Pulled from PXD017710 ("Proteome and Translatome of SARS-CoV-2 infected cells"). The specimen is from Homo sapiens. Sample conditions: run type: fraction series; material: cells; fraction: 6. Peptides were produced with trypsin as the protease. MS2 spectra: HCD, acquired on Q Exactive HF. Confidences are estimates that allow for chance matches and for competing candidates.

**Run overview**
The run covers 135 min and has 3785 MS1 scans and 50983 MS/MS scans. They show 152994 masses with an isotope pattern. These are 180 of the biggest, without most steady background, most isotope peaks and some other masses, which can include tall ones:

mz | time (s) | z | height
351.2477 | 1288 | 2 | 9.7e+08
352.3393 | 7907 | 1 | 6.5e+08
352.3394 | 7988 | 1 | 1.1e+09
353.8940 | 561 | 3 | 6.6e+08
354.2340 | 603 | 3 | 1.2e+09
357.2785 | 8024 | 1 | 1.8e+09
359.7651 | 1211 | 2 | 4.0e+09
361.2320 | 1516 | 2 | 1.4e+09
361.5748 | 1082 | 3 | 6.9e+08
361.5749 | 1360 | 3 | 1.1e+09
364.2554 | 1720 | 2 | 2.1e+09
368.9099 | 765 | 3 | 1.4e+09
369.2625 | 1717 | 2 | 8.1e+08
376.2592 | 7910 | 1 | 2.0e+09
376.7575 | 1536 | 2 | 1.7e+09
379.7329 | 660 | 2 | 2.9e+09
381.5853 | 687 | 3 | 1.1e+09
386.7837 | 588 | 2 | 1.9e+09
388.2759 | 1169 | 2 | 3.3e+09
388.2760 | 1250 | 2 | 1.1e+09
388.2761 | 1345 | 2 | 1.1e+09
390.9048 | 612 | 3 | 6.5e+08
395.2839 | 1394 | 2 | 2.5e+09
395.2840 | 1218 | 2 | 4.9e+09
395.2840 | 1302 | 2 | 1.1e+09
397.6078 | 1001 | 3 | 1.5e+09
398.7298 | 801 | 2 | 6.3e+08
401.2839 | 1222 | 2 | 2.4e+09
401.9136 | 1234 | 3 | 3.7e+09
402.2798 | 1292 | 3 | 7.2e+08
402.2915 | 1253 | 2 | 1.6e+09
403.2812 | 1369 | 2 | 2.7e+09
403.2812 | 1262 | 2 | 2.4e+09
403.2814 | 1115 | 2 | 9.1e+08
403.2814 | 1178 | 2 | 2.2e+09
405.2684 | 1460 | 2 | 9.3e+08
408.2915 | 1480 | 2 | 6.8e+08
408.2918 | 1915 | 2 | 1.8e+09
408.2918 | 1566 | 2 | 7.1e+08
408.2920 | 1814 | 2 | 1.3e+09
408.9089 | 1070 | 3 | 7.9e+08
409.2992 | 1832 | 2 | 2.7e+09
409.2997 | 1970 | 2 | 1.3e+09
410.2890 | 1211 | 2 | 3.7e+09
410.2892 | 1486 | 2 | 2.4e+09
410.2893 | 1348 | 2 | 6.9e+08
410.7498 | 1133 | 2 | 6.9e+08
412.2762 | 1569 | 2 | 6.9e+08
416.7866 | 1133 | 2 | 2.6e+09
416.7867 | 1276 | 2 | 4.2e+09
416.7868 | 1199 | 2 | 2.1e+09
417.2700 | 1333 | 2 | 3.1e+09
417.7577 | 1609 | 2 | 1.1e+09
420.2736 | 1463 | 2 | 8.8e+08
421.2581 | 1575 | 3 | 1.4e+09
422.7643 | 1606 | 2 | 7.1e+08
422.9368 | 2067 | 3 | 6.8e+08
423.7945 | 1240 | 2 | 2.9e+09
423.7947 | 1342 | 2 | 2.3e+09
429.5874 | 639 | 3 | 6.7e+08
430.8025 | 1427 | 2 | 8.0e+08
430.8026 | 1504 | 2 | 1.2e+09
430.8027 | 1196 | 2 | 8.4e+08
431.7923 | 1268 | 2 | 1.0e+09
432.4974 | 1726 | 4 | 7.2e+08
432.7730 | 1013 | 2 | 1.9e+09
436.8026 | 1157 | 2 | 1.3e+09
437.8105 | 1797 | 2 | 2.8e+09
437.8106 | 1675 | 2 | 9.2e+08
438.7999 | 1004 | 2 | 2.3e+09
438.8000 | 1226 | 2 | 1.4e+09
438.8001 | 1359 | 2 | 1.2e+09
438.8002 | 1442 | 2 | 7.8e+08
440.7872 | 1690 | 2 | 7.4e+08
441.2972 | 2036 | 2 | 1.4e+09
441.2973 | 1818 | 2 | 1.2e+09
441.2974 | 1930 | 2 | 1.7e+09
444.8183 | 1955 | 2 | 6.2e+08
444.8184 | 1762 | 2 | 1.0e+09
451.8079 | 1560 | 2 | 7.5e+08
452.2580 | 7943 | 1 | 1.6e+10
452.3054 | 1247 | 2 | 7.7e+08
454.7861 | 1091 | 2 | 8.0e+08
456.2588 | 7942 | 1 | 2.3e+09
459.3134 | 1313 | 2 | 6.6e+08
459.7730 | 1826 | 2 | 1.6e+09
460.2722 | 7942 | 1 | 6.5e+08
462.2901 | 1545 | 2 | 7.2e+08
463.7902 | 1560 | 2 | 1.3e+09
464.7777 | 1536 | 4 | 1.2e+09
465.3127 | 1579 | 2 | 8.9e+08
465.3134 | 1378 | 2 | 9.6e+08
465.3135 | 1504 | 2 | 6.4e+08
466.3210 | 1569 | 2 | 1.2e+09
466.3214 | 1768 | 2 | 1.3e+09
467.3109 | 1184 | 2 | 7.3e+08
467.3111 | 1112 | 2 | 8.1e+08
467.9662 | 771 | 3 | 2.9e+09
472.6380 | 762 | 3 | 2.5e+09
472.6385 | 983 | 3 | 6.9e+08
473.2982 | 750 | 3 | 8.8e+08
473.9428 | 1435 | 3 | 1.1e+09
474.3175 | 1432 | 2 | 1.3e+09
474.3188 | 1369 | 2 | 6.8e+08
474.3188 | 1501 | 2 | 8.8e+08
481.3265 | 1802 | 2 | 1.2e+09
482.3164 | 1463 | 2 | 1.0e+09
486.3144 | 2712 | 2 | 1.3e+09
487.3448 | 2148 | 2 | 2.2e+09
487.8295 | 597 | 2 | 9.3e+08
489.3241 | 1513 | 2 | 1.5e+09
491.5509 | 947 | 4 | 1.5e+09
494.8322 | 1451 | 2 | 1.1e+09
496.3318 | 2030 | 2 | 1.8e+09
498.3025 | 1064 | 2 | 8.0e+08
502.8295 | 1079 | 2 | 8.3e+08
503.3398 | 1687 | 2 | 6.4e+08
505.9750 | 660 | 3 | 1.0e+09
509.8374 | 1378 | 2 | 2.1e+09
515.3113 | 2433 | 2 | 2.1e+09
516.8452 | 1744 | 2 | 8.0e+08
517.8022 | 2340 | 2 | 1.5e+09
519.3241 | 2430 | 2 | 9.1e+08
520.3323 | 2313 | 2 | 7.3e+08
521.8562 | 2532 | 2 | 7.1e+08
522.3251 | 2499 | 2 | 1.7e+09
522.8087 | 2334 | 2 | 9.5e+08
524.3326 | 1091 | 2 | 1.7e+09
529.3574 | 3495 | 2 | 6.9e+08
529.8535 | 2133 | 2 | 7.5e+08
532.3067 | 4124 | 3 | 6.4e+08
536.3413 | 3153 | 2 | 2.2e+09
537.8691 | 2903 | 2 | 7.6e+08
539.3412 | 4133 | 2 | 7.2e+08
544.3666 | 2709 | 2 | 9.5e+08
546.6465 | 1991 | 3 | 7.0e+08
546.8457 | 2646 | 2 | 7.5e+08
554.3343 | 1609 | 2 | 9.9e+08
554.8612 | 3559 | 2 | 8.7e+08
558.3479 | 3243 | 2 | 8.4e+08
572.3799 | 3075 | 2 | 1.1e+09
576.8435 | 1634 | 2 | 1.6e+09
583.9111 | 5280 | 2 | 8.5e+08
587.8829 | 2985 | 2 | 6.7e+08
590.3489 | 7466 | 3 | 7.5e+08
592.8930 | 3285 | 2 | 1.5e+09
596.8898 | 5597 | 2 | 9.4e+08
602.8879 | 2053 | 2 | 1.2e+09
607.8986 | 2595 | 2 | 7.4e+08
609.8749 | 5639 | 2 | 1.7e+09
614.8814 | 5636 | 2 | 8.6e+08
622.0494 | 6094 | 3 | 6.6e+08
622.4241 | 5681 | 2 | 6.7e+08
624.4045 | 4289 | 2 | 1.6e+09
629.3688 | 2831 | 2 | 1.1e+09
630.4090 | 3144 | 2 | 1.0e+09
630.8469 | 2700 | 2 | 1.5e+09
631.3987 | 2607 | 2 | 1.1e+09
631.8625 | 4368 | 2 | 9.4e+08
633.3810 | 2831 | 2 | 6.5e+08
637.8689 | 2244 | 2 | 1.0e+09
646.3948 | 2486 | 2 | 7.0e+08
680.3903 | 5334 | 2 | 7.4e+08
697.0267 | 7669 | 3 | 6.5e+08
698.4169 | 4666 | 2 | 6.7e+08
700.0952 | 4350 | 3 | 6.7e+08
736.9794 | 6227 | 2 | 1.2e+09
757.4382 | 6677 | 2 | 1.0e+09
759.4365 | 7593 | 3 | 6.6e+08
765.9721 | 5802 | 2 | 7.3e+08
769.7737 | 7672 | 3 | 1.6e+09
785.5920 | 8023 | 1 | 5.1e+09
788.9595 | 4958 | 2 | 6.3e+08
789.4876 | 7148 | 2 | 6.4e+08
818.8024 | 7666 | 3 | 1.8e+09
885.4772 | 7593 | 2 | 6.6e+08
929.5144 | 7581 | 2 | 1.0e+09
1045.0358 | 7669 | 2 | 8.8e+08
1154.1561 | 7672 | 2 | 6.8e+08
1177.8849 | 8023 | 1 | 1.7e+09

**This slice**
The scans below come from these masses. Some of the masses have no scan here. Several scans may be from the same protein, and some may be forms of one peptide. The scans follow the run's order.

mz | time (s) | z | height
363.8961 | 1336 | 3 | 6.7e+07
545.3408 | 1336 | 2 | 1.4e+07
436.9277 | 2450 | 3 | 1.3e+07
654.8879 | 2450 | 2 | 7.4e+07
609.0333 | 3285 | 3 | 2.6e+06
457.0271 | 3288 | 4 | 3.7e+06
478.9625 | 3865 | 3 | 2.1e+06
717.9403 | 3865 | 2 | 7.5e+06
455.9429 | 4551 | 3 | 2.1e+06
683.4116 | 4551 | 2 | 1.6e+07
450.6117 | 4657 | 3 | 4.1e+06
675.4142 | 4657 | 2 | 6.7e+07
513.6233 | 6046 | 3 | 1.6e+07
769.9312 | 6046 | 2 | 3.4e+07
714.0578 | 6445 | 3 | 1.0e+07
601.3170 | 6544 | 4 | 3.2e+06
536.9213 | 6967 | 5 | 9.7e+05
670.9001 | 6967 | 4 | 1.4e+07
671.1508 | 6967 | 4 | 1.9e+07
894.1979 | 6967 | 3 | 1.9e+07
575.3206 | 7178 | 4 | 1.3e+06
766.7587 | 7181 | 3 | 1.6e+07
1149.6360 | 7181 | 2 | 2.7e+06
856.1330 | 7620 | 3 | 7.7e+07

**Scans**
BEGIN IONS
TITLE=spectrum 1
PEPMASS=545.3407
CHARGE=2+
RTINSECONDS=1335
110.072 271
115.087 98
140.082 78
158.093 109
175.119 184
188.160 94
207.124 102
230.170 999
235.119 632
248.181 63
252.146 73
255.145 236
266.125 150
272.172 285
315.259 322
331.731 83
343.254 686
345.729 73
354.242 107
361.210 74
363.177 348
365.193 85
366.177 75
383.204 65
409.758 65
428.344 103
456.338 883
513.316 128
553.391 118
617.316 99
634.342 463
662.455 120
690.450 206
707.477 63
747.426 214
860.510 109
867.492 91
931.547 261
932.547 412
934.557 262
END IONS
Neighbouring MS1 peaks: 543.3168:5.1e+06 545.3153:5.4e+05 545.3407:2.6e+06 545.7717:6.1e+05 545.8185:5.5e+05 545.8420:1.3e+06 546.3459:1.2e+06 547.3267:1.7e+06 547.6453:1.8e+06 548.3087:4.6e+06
Peaks accounted for: 175.119 [y1], 272.172 [y2], 634.342 [y5], 747.426 [y6], 343.254 [b1], 456.338 [b2], 553.391 [b3], 690.450 [b4], 345.729 [b4²⁺], 409.758 [b5²⁺], 158.093 [y1-NH3], 255.145 [y2-NH3], 383.204 [y3-NH3], 617.316 [y5-NH3], 315.259 [a1], 428.344 [a2], 662.455 [a4], 207.124 [int PH-CO], 235.119 [int PH], 266.125 [int HQ], 363.177 [int PHQ], 110.072 [H immonium], 230.170 [cleaved tag]
Call: (+229.16)-LLPHQPR (prob. 0.99)
Source protein: Na(+)/H(+) exchange regulatory cofactor NHE-RF3 (PDZK1, Q5T2W1) (or a close relative)

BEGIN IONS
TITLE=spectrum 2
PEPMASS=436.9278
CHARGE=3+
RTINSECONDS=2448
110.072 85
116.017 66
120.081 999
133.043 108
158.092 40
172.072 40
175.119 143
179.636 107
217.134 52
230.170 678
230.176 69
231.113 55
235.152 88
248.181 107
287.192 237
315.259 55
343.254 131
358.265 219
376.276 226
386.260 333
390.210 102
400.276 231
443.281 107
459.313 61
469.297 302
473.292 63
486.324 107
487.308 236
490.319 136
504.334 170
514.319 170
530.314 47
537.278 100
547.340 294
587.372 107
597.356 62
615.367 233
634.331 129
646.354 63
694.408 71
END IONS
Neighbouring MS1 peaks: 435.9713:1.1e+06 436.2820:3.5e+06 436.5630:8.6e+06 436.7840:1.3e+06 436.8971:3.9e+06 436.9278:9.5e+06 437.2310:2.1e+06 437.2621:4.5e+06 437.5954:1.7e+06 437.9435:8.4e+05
Peaks accounted for: 376.276 [y1], 490.319 [y2], 547.340 [y3], 694.408 [y4], 287.192 [b1], 386.260 [b2], 487.308 [b3], 615.367 [b4], 473.292 [y2-NH3], 530.314 [y3-NH3], 469.297 [b3-H2O], 597.356 [b4-H2O], 358.265 [a2], 459.313 [a3], 587.372 [a4], 172.072 [int GN], 120.081 [F immonium], 230.170 [cleaved tag]
Call: (+229.16)-GVTQFGNK(+229.16) (prob. 0.99)
Source protein: Cleavage and polyadenylation specificity factor subunit 5 (NUDT21, O43809)
Likely interfering peptide: (+229.16)-IGNC(+57.02)PFSQR, charge 3, m/z 436.56; its peaks: 175.119 [y1], 390.210 [y3], 400.276 [b2], 514.319 [b3], 537.278 [y4], 634.331 [y5]

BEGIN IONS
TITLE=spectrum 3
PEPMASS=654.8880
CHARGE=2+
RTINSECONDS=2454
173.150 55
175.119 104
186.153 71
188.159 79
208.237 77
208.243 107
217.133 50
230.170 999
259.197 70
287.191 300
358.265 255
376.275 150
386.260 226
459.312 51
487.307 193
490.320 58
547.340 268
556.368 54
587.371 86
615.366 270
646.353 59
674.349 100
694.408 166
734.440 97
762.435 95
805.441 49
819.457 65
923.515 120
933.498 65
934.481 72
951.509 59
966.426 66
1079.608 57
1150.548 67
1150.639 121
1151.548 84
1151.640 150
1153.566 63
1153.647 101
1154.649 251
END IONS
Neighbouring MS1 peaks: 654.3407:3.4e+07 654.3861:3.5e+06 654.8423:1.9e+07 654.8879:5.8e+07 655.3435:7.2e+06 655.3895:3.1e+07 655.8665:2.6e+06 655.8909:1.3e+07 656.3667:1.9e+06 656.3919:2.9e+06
The same neutral mass as scan 2, in a different charge state and at about the same time. Shared peaks include scan 2's b1, b2, b3, b4, y1, y2, y3 and y4.
Peaks accounted for: 376.275 [y1], 490.320 [y2], 547.340 [y3], 694.408 [y4], 923.515 [y6], 287.191 [b1], 386.260 [b2], 487.307 [b3], 615.366 [b4], 762.435 [b5], 819.457 [b6], 933.498 [b7], 805.441 [y5-NH3], 259.197 [a1], 358.265 [a2], 459.312 [a3], 587.371 [a4], 734.440 [a5], 230.170 [cleaved tag]
Call: (+229.16)-GVTQFGNK(+229.16) (prob. 0.99)
Source protein: Cleavage and polyadenylation specificity factor subunit 5 (NUDT21, O43809)

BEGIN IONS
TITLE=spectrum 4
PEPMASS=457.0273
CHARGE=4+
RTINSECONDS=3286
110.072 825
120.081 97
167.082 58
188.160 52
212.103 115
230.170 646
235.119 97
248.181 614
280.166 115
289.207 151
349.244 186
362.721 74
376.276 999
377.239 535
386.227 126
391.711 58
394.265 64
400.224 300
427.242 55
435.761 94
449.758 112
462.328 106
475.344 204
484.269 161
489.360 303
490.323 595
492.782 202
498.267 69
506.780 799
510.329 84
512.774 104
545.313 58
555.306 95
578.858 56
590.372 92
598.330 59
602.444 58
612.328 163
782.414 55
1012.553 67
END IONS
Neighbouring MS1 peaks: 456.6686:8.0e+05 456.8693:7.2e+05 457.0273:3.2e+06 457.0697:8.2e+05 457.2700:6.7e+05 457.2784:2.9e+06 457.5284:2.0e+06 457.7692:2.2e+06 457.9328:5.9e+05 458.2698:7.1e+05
Peaks accounted for: 376.276 [y1], 489.360 [y2], 602.444 [y3], 400.224 [b4²⁺], 449.758 [b5²⁺], 1012.553 [b6], 506.780 [b6²⁺], 555.306 [b7²⁺], 612.328 [b8²⁺], 782.414 [b4-NH3], 391.711 [b4-NH3²⁺], 498.267 [b6-NH3²⁺], 212.103 [int NP], 110.072 [H immonium], 120.081 [F immonium], 230.170 [cleaved tag]
Call: (+229.16)-HRFEVNPNLIK(+229.16) (prob. 0.99)
Source protein: CTP synthase 2 (CTPS2, Q9NRF8)

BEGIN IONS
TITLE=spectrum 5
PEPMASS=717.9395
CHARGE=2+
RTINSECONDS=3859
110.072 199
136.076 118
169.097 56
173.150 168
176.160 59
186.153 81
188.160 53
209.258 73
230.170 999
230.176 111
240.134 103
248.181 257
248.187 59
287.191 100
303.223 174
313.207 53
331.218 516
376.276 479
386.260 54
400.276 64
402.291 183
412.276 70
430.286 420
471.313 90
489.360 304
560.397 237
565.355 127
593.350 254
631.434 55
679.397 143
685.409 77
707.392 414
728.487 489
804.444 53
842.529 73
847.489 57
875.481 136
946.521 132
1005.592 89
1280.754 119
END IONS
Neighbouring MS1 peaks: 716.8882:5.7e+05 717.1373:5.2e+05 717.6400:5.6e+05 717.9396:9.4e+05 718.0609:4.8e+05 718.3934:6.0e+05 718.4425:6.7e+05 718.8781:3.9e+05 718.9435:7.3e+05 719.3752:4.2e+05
Peaks accounted for: 376.276 [y1], 489.360 [y2], 560.397 [y3], 631.434 [y4], 728.487 [y5], 842.529 [y6], 1005.592 [y7], 331.218 [b1], 430.286 [b2], 593.350 [b3], 707.392 [b4], 804.444 [b5], 875.481 [b6], 946.521 [b7], 412.276 [b2-H2O], 303.223 [a1], 402.291 [a2], 565.355 [a3], 679.397 [a4], 847.489 [a6], 169.097 [int PA], 240.134 [int PAA], 136.076 [Y immonium], 230.170 [cleaved tag]
Call: (+229.16)-TVYNPAALK(+229.16) (prob. 0.99)
Source protein: RNA-binding protein 26 (RBM26, Q5T8P6)

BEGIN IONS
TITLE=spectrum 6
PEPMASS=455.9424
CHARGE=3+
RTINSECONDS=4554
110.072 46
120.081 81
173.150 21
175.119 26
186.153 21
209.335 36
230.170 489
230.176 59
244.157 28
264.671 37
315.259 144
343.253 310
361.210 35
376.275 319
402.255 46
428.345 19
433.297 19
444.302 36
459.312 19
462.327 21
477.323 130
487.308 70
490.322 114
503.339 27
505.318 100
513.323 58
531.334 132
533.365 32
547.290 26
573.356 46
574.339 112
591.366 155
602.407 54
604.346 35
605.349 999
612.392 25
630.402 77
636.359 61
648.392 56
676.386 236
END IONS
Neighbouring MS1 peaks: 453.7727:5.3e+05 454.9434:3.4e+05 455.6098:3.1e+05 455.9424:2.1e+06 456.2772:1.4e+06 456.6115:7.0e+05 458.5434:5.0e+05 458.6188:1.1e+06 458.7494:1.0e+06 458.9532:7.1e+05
Peaks accounted for: 376.275 [y1], 477.323 [y2], 591.366 [y3], 343.253 [b1], 490.322 [b2], 605.349 [b3], 676.386 [b4], 459.312 [y2-H2O], 573.356 [y3-H2O], 574.339 [y3-NH3], 315.259 [a1], 462.327 [a2], 648.392 [a4], 120.081 [F immonium], 230.170 [cleaved tag]
Call: (+229.16)-LFDAVNTK(+229.16) (prob. 0.99)
Source protein: RNA-binding protein 26 (RBM26, Q5T8P6)

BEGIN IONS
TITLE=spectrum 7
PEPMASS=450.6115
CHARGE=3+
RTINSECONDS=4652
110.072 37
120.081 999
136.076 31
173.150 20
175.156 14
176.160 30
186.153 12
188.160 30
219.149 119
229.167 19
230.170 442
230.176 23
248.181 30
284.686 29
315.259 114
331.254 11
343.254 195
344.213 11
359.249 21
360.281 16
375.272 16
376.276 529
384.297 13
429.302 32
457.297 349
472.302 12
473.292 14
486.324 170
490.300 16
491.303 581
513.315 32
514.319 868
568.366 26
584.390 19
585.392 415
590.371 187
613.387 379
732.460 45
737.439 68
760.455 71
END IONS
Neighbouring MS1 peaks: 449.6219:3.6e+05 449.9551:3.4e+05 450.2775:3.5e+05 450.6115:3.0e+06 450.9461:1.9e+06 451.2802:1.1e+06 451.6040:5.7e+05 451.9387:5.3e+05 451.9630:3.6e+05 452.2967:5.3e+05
Peaks accounted for: 376.276 [y1], 491.303 [y2], 590.371 [y3], 737.439 [y4], 343.254 [b1], 457.297 [b2], 514.319 [b3], 613.387 [b4], 760.455 [b5], 359.249 [y1-NH3], 473.292 [y2-H2O], 315.259 [a1], 429.302 [a2], 486.324 [a3], 585.392 [a4], 732.460 [a5], 120.081 [F immonium], 230.170 [cleaved tag]
Call: (+229.16)-INGVFVDK(+229.16) (prob. 0.99)
Source protein: Na(+)/H(+) exchange regulatory cofactor NHE-RF3 (PDZK1, Q5T2W1)

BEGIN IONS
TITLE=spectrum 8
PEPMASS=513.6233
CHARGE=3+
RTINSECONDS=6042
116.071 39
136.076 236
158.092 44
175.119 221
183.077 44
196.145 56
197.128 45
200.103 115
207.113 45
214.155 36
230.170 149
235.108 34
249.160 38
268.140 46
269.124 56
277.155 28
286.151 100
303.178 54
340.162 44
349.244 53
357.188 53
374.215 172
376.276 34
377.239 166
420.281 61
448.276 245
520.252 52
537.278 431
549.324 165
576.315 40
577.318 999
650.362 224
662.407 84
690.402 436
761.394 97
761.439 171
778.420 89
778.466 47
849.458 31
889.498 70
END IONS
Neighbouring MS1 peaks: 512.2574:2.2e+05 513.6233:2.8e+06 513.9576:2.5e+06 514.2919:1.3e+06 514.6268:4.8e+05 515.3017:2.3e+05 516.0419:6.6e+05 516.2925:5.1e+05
Peaks accounted for: 175.119 [y1], 303.178 [y2], 374.215 [y3], 537.278 [y4], 650.362 [y5], 778.420 [y6], 849.458 [y7], 377.239 [b1], 448.276 [b2], 577.318 [b3], 690.402 [b4], 761.439 [b5], 889.498 [b6], 158.092 [y1-NH3], 286.151 [y2-NH3], 357.188 [y3-NH3], 520.252 [y4-NH3], 761.394 [y6-NH3], 349.244 [a1], 420.281 [a2], 549.324 [a3], 662.407 [a4], 200.103 [int AQ], 207.113 [int YA-CO], 235.108 [int YA], 249.160 [int IY-CO], 277.155 [int IY], 136.076 [Y immonium], 230.170 [cleaved tag]
Call: (+229.16)-FAELAQIYAQR (prob. 0.99)
Source protein: Omega-amidase NIT2 (NIT2, Q9NQR4)

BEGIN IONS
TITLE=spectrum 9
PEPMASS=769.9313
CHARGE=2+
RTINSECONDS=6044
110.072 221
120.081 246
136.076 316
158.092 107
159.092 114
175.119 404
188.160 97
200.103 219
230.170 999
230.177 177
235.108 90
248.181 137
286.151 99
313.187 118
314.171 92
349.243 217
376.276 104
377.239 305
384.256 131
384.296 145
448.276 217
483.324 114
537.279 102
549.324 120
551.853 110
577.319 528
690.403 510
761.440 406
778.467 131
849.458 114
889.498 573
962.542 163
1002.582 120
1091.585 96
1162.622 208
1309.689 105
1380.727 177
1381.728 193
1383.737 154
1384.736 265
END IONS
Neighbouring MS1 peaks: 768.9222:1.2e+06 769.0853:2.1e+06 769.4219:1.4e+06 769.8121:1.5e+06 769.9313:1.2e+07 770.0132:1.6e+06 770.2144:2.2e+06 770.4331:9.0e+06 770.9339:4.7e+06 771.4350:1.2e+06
The same neutral mass as scan 8, in a different charge state and at about the same time. The peaks in common include scan 8's b2, b3, b4, b5, b6, y1, y4 and y7.
Peaks accounted for: 175.119 [y1], 537.279 [y4], 849.458 [y7], 962.542 [y8], 1091.585 [y9], 1162.622 [y10], 377.239 [b1], 448.276 [b2], 577.319 [b3], 690.403 [b4], 761.440 [b5], 889.498 [b6], 1002.582 [b7], 158.092 [y1-NH3], 286.151 [y2-NH3], 349.243 [a1], 549.324 [a3], 200.103 [int AQ], 235.108 [int YA], 313.187 [int LAQ], 314.171 [int AEL], 120.081 [F immonium], 136.076 [Y immonium], 230.170 [cleaved tag]
Call: (+229.16)-FAELAQIYAQR (prob. 0.99)
Source protein: Omega-amidase NIT2 (NIT2, Q9NQR4)

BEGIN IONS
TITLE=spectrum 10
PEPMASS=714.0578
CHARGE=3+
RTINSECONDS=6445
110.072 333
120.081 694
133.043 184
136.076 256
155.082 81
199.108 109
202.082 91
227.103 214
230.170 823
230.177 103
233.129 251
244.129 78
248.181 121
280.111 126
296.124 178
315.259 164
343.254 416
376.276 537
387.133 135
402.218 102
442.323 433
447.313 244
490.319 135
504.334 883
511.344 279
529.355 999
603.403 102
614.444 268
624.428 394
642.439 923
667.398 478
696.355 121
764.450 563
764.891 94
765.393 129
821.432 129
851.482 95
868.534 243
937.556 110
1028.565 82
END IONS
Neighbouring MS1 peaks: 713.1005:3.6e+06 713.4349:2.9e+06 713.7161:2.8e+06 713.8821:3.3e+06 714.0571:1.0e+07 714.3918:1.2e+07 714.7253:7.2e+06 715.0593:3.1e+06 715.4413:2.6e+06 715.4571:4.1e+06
Peaks accounted for: 376.276 [y1], 447.313 [y2], 504.334 [y3], 667.398 [y4], 764.450 [y5], 851.482 [y6], 343.254 [b1], 442.323 [b2], 529.355 [b3], 642.439 [b4], 868.534 [b6], 1028.565 [b7], 511.344 [b3-H2O], 624.428 [b4-H2O], 315.259 [a1], 614.444 [a4], 199.108 [int PE-CO], 202.082 [int NS], 227.103 [int PE], 387.133 [int PEC(+57.02)], 120.081 [F immonium], 133.043 [C(cam) immonium], 136.076 [Y immonium], 230.170 [cleaved tag]
Call: (+229.16)-IVSLPEC(+57.02)FNSPYGAK(+229.16) (prob. 0.99)
Source protein: Omega-amidase NIT2 (NIT2, Q9NQR4)

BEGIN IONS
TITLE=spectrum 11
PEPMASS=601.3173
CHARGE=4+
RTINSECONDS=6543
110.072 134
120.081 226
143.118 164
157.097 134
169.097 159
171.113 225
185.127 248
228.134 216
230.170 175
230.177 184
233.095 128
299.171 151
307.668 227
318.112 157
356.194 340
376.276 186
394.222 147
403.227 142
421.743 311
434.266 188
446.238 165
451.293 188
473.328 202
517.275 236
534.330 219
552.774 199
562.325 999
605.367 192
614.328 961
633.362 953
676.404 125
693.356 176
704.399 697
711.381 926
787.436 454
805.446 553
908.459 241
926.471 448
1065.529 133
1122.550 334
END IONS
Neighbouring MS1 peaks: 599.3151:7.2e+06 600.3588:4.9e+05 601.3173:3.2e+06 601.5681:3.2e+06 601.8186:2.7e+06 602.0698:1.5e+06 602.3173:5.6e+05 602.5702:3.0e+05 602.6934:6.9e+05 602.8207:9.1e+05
Peaks accounted for: no assignments
Call: none found

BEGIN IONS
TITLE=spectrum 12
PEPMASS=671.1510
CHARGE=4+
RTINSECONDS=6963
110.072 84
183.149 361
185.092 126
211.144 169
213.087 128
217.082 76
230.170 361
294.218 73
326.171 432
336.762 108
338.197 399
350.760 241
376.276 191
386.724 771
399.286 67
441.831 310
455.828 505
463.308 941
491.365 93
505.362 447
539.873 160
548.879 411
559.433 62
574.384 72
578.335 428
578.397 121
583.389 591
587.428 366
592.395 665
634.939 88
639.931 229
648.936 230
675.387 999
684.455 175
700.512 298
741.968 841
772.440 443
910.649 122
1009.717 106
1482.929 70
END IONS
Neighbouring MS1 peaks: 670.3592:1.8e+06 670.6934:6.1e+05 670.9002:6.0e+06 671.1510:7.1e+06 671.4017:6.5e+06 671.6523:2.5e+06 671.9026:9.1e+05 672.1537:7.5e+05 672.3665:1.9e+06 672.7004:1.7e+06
Peaks accounted for: 376.276 [y1], 463.308 [y2], 578.335 [y3], 675.387 [y4], 338.197 [y4²⁺], 772.440 [y5], 386.724 [y5²⁺], 587.428 [b1], 294.218 [b1²⁺], 700.512 [b2], 350.760 [b2²⁺], 399.286 [b3²⁺], 910.649 [b4], 455.828 [b4²⁺], 1009.717 [b5], 505.362 [b5²⁺], 548.879 [b6²⁺], 592.395 [b7²⁺], 648.936 [b8²⁺], 684.455 [b9²⁺], 1482.929 [b10], 741.968 [b10²⁺], 539.873 [b6-H2O²⁺], 583.389 [b7-H2O²⁺], 639.931 [b8-H2O²⁺], 559.433 [a1], 183.149 [int IP-CO], 185.092 [int DP-CO], 211.144 [int IP], 213.087 [int DP], 217.082 [int DT], 326.171 [int DPL], 230.170 [cleaved tag]
Call: (+229.16)-K(+229.16)IPIVSSLADPLDTPPDSK(+229.16) picked at isotope +1 (prob. 0.99)
Source protein: Na(+)/H(+) exchange regulatory cofactor NHE-RF3 (PDZK1, Q5T2W1) (or a close relative)

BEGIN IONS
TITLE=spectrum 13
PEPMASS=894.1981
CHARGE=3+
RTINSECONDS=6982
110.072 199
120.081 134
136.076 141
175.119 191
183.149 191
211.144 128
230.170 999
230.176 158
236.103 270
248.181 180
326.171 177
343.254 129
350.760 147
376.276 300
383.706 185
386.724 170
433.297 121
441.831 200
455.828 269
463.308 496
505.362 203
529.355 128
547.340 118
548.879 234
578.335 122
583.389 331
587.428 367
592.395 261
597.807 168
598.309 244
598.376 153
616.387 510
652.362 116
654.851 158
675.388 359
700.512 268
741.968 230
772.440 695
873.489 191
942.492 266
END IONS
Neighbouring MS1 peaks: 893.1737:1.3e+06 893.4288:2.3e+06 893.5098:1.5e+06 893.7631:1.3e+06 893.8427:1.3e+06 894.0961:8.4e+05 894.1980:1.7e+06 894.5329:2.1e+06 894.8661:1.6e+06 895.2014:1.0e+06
Peaks accounted for: 376.276 [y1], 463.308 [y2], 578.335 [y3], 675.388 [y4], 772.440 [y5], 386.724 [y5²⁺], 873.489 [y6], 587.428 [b1], 700.512 [b2], 350.760 [b2²⁺], 455.828 [b4²⁺], 505.362 [b5²⁺], 548.879 [b6²⁺], 592.395 [b7²⁺], 741.968 [b10²⁺], 583.389 [b7-H2O²⁺], 183.149 [int IP-CO], 211.144 [int IP], 326.171 [int DPL], 230.170 [cleaved tag]
Call: (+229.16)-K(+229.16)IPIVSSLADPLDTPPDSK(+229.16) (prob. 0.99)
Source protein: Na(+)/H(+) exchange regulatory cofactor NHE-RF3 (PDZK1, Q5T2W1) (or a close relative)

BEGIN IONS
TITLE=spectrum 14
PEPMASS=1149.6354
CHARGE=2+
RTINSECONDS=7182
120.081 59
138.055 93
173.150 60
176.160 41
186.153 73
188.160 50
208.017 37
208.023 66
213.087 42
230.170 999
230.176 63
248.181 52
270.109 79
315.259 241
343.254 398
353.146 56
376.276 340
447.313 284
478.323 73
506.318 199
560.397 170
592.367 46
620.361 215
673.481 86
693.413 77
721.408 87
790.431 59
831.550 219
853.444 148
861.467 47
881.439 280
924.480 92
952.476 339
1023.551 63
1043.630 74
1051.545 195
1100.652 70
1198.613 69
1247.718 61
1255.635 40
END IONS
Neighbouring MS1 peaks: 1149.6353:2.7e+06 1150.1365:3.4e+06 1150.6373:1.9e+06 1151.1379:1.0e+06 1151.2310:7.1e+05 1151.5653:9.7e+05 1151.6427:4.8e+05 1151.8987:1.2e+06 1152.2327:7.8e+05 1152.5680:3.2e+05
Peaks accounted for: 376.276 [y1], 447.313 [y2], 560.397 [y3], 673.481 [y4], 831.550 [y6], 1043.630 [y8], 1100.652 [y9], 1247.718 [y10], 343.254 [b1], 506.318 [b2], 620.361 [b3], 721.408 [b4], 881.439 [b5], 952.476 [b6], 1051.545 [b7], 1198.613 [b8], 1255.635 [b9], 315.259 [a1], 478.323 [a2], 592.367 [a3], 693.413 [a4], 853.444 [a5], 924.480 [a6], 1023.551 [a7], 213.087 [int PD], 270.109 [int GPD], 120.081 [F immonium], 230.170 [cleaved tag]
Call: (+229.16)-LYNTC(+57.02)AVFGPDGTLLAK(+229.16) (prob. 0.99)
Source protein: Omega-amidase NIT2 (NIT2, Q9NQR4)

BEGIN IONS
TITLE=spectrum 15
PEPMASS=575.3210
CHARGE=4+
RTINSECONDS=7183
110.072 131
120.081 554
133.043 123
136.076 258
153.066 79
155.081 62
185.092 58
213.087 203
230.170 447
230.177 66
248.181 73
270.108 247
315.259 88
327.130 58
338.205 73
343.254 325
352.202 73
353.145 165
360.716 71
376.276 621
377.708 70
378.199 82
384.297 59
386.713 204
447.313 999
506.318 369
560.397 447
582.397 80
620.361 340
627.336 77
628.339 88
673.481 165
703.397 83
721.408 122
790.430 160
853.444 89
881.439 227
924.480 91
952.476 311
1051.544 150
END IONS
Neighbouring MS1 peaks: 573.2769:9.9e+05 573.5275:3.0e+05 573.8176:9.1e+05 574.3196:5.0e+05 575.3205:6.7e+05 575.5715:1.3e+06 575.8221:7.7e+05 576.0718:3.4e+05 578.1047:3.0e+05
Same neutral mass as scan 14, in a different charge state and at about the same time. Shared peaks include that scan's b4, b5, b6, b7, y1, y2, y3 and y4.
Peaks accounted for: 376.276 [y1], 447.313 [y2], 560.397 [y3], 673.481 [y4], 343.254 [b1], 506.318 [b2], 620.361 [b3], 721.408 [b4], 881.439 [b5], 952.476 [b6], 1051.544 [b7], 703.397 [b4-H2O], 315.259 [a1], 853.444 [a5], 924.480 [a6], 155.081 [int GP], 185.092 [int PD-CO], 213.087 [int PD], 270.108 [int GPD], 327.130 [int GPDG], 120.081 [F immonium], 133.043 [C(cam) immonium], 136.076 [Y immonium], 230.170 [cleaved tag]
Call: (+229.16)-LYNTC(+57.02)AVFGPDGTLLAK(+229.16) (prob. 0.99)
Source protein: Omega-amidase NIT2 (NIT2, Q9NQR4)

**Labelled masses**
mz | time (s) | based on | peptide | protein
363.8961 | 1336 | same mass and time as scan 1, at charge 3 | (+229.16)-LLPHQPR | PDZK1 (or a close relative)
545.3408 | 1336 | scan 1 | (+229.16)-LLPHQPR | PDZK1 (or a close relative)
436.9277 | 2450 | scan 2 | (+229.16)-GVTQFGNK(+229.16) | NUDT21
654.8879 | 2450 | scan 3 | (+229.16)-GVTQFGNK(+229.16) | NUDT21
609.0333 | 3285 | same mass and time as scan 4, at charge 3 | (+229.16)-HRFEVNPNLIK(+229.16) | CTPS2
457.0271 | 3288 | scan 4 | (+229.16)-HRFEVNPNLIK(+229.16) | CTPS2
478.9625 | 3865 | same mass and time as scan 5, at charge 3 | (+229.16)-TVYNPAALK(+229.16) | RBM26
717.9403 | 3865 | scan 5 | (+229.16)-TVYNPAALK(+229.16) | RBM26
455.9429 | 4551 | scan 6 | (+229.16)-LFDAVNTK(+229.16) | RBM26
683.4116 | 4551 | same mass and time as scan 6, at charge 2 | (+229.16)-LFDAVNTK(+229.16) | RBM26
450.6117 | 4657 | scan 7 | (+229.16)-INGVFVDK(+229.16) | PDZK1
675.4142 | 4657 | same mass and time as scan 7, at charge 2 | (+229.16)-INGVFVDK(+229.16) | PDZK1
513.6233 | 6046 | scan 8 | (+229.16)-FAELAQIYAQR | NIT2
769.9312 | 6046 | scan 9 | (+229.16)-FAELAQIYAQR | NIT2
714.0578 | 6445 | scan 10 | (+229.16)-IVSLPEC(+57.02)FNSPYGAK(+229.16) | NIT2
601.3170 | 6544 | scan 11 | no label | -
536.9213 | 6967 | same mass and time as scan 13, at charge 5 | (+229.16)-K(+229.16)IPIVSSLADPLDTPPDSK(+229.16) | PDZK1 (or a close relative)
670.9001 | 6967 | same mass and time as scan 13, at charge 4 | (+229.16)-K(+229.16)IPIVSSLADPLDTPPDSK(+229.16) | PDZK1 (or a close relative)
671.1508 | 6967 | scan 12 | (+229.16)-K(+229.16)IPIVSSLADPLDTPPDSK(+229.16) picked at isotope +1 | PDZK1 (or a close relative)
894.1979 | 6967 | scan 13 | (+229.16)-K(+229.16)IPIVSSLADPLDTPPDSK(+229.16) | PDZK1 (or a close relative)
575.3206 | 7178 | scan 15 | (+229.16)-LYNTC(+57.02)AVFGPDGTLLAK(+229.16) | NIT2
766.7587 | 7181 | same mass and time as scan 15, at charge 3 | (+229.16)-LYNTC(+57.02)AVFGPDGTLLAK(+229.16) | NIT2
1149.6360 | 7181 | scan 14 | (+229.16)-LYNTC(+57.02)AVFGPDGTLLAK(+229.16) | NIT2
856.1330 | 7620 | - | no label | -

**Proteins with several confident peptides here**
- Scans 1, 7, 12 and 13: 3 peptides of Na(+)/H(+) exchange regulatory cofactor NHE-RF3 (PDZK1, Q5T2W1). These scans cover residues 58-65, 236-242 and 467-485 of its 519 residues. 2 of the peptides could also come from a close relative.
- Scans 5 and 6: 2 peptides of RNA-binding protein 26 (RBM26, Q5T8P6). These scans cover residues 72-79 and 697-705 of its 1007 residues.
- Scans 8, 9, 10, 14 and 15: 3 peptides of Omega-amidase NIT2 (NIT2, Q9NQR4). These scans cover residues 38-52, 93-109 and 158-168 of its 276 residues.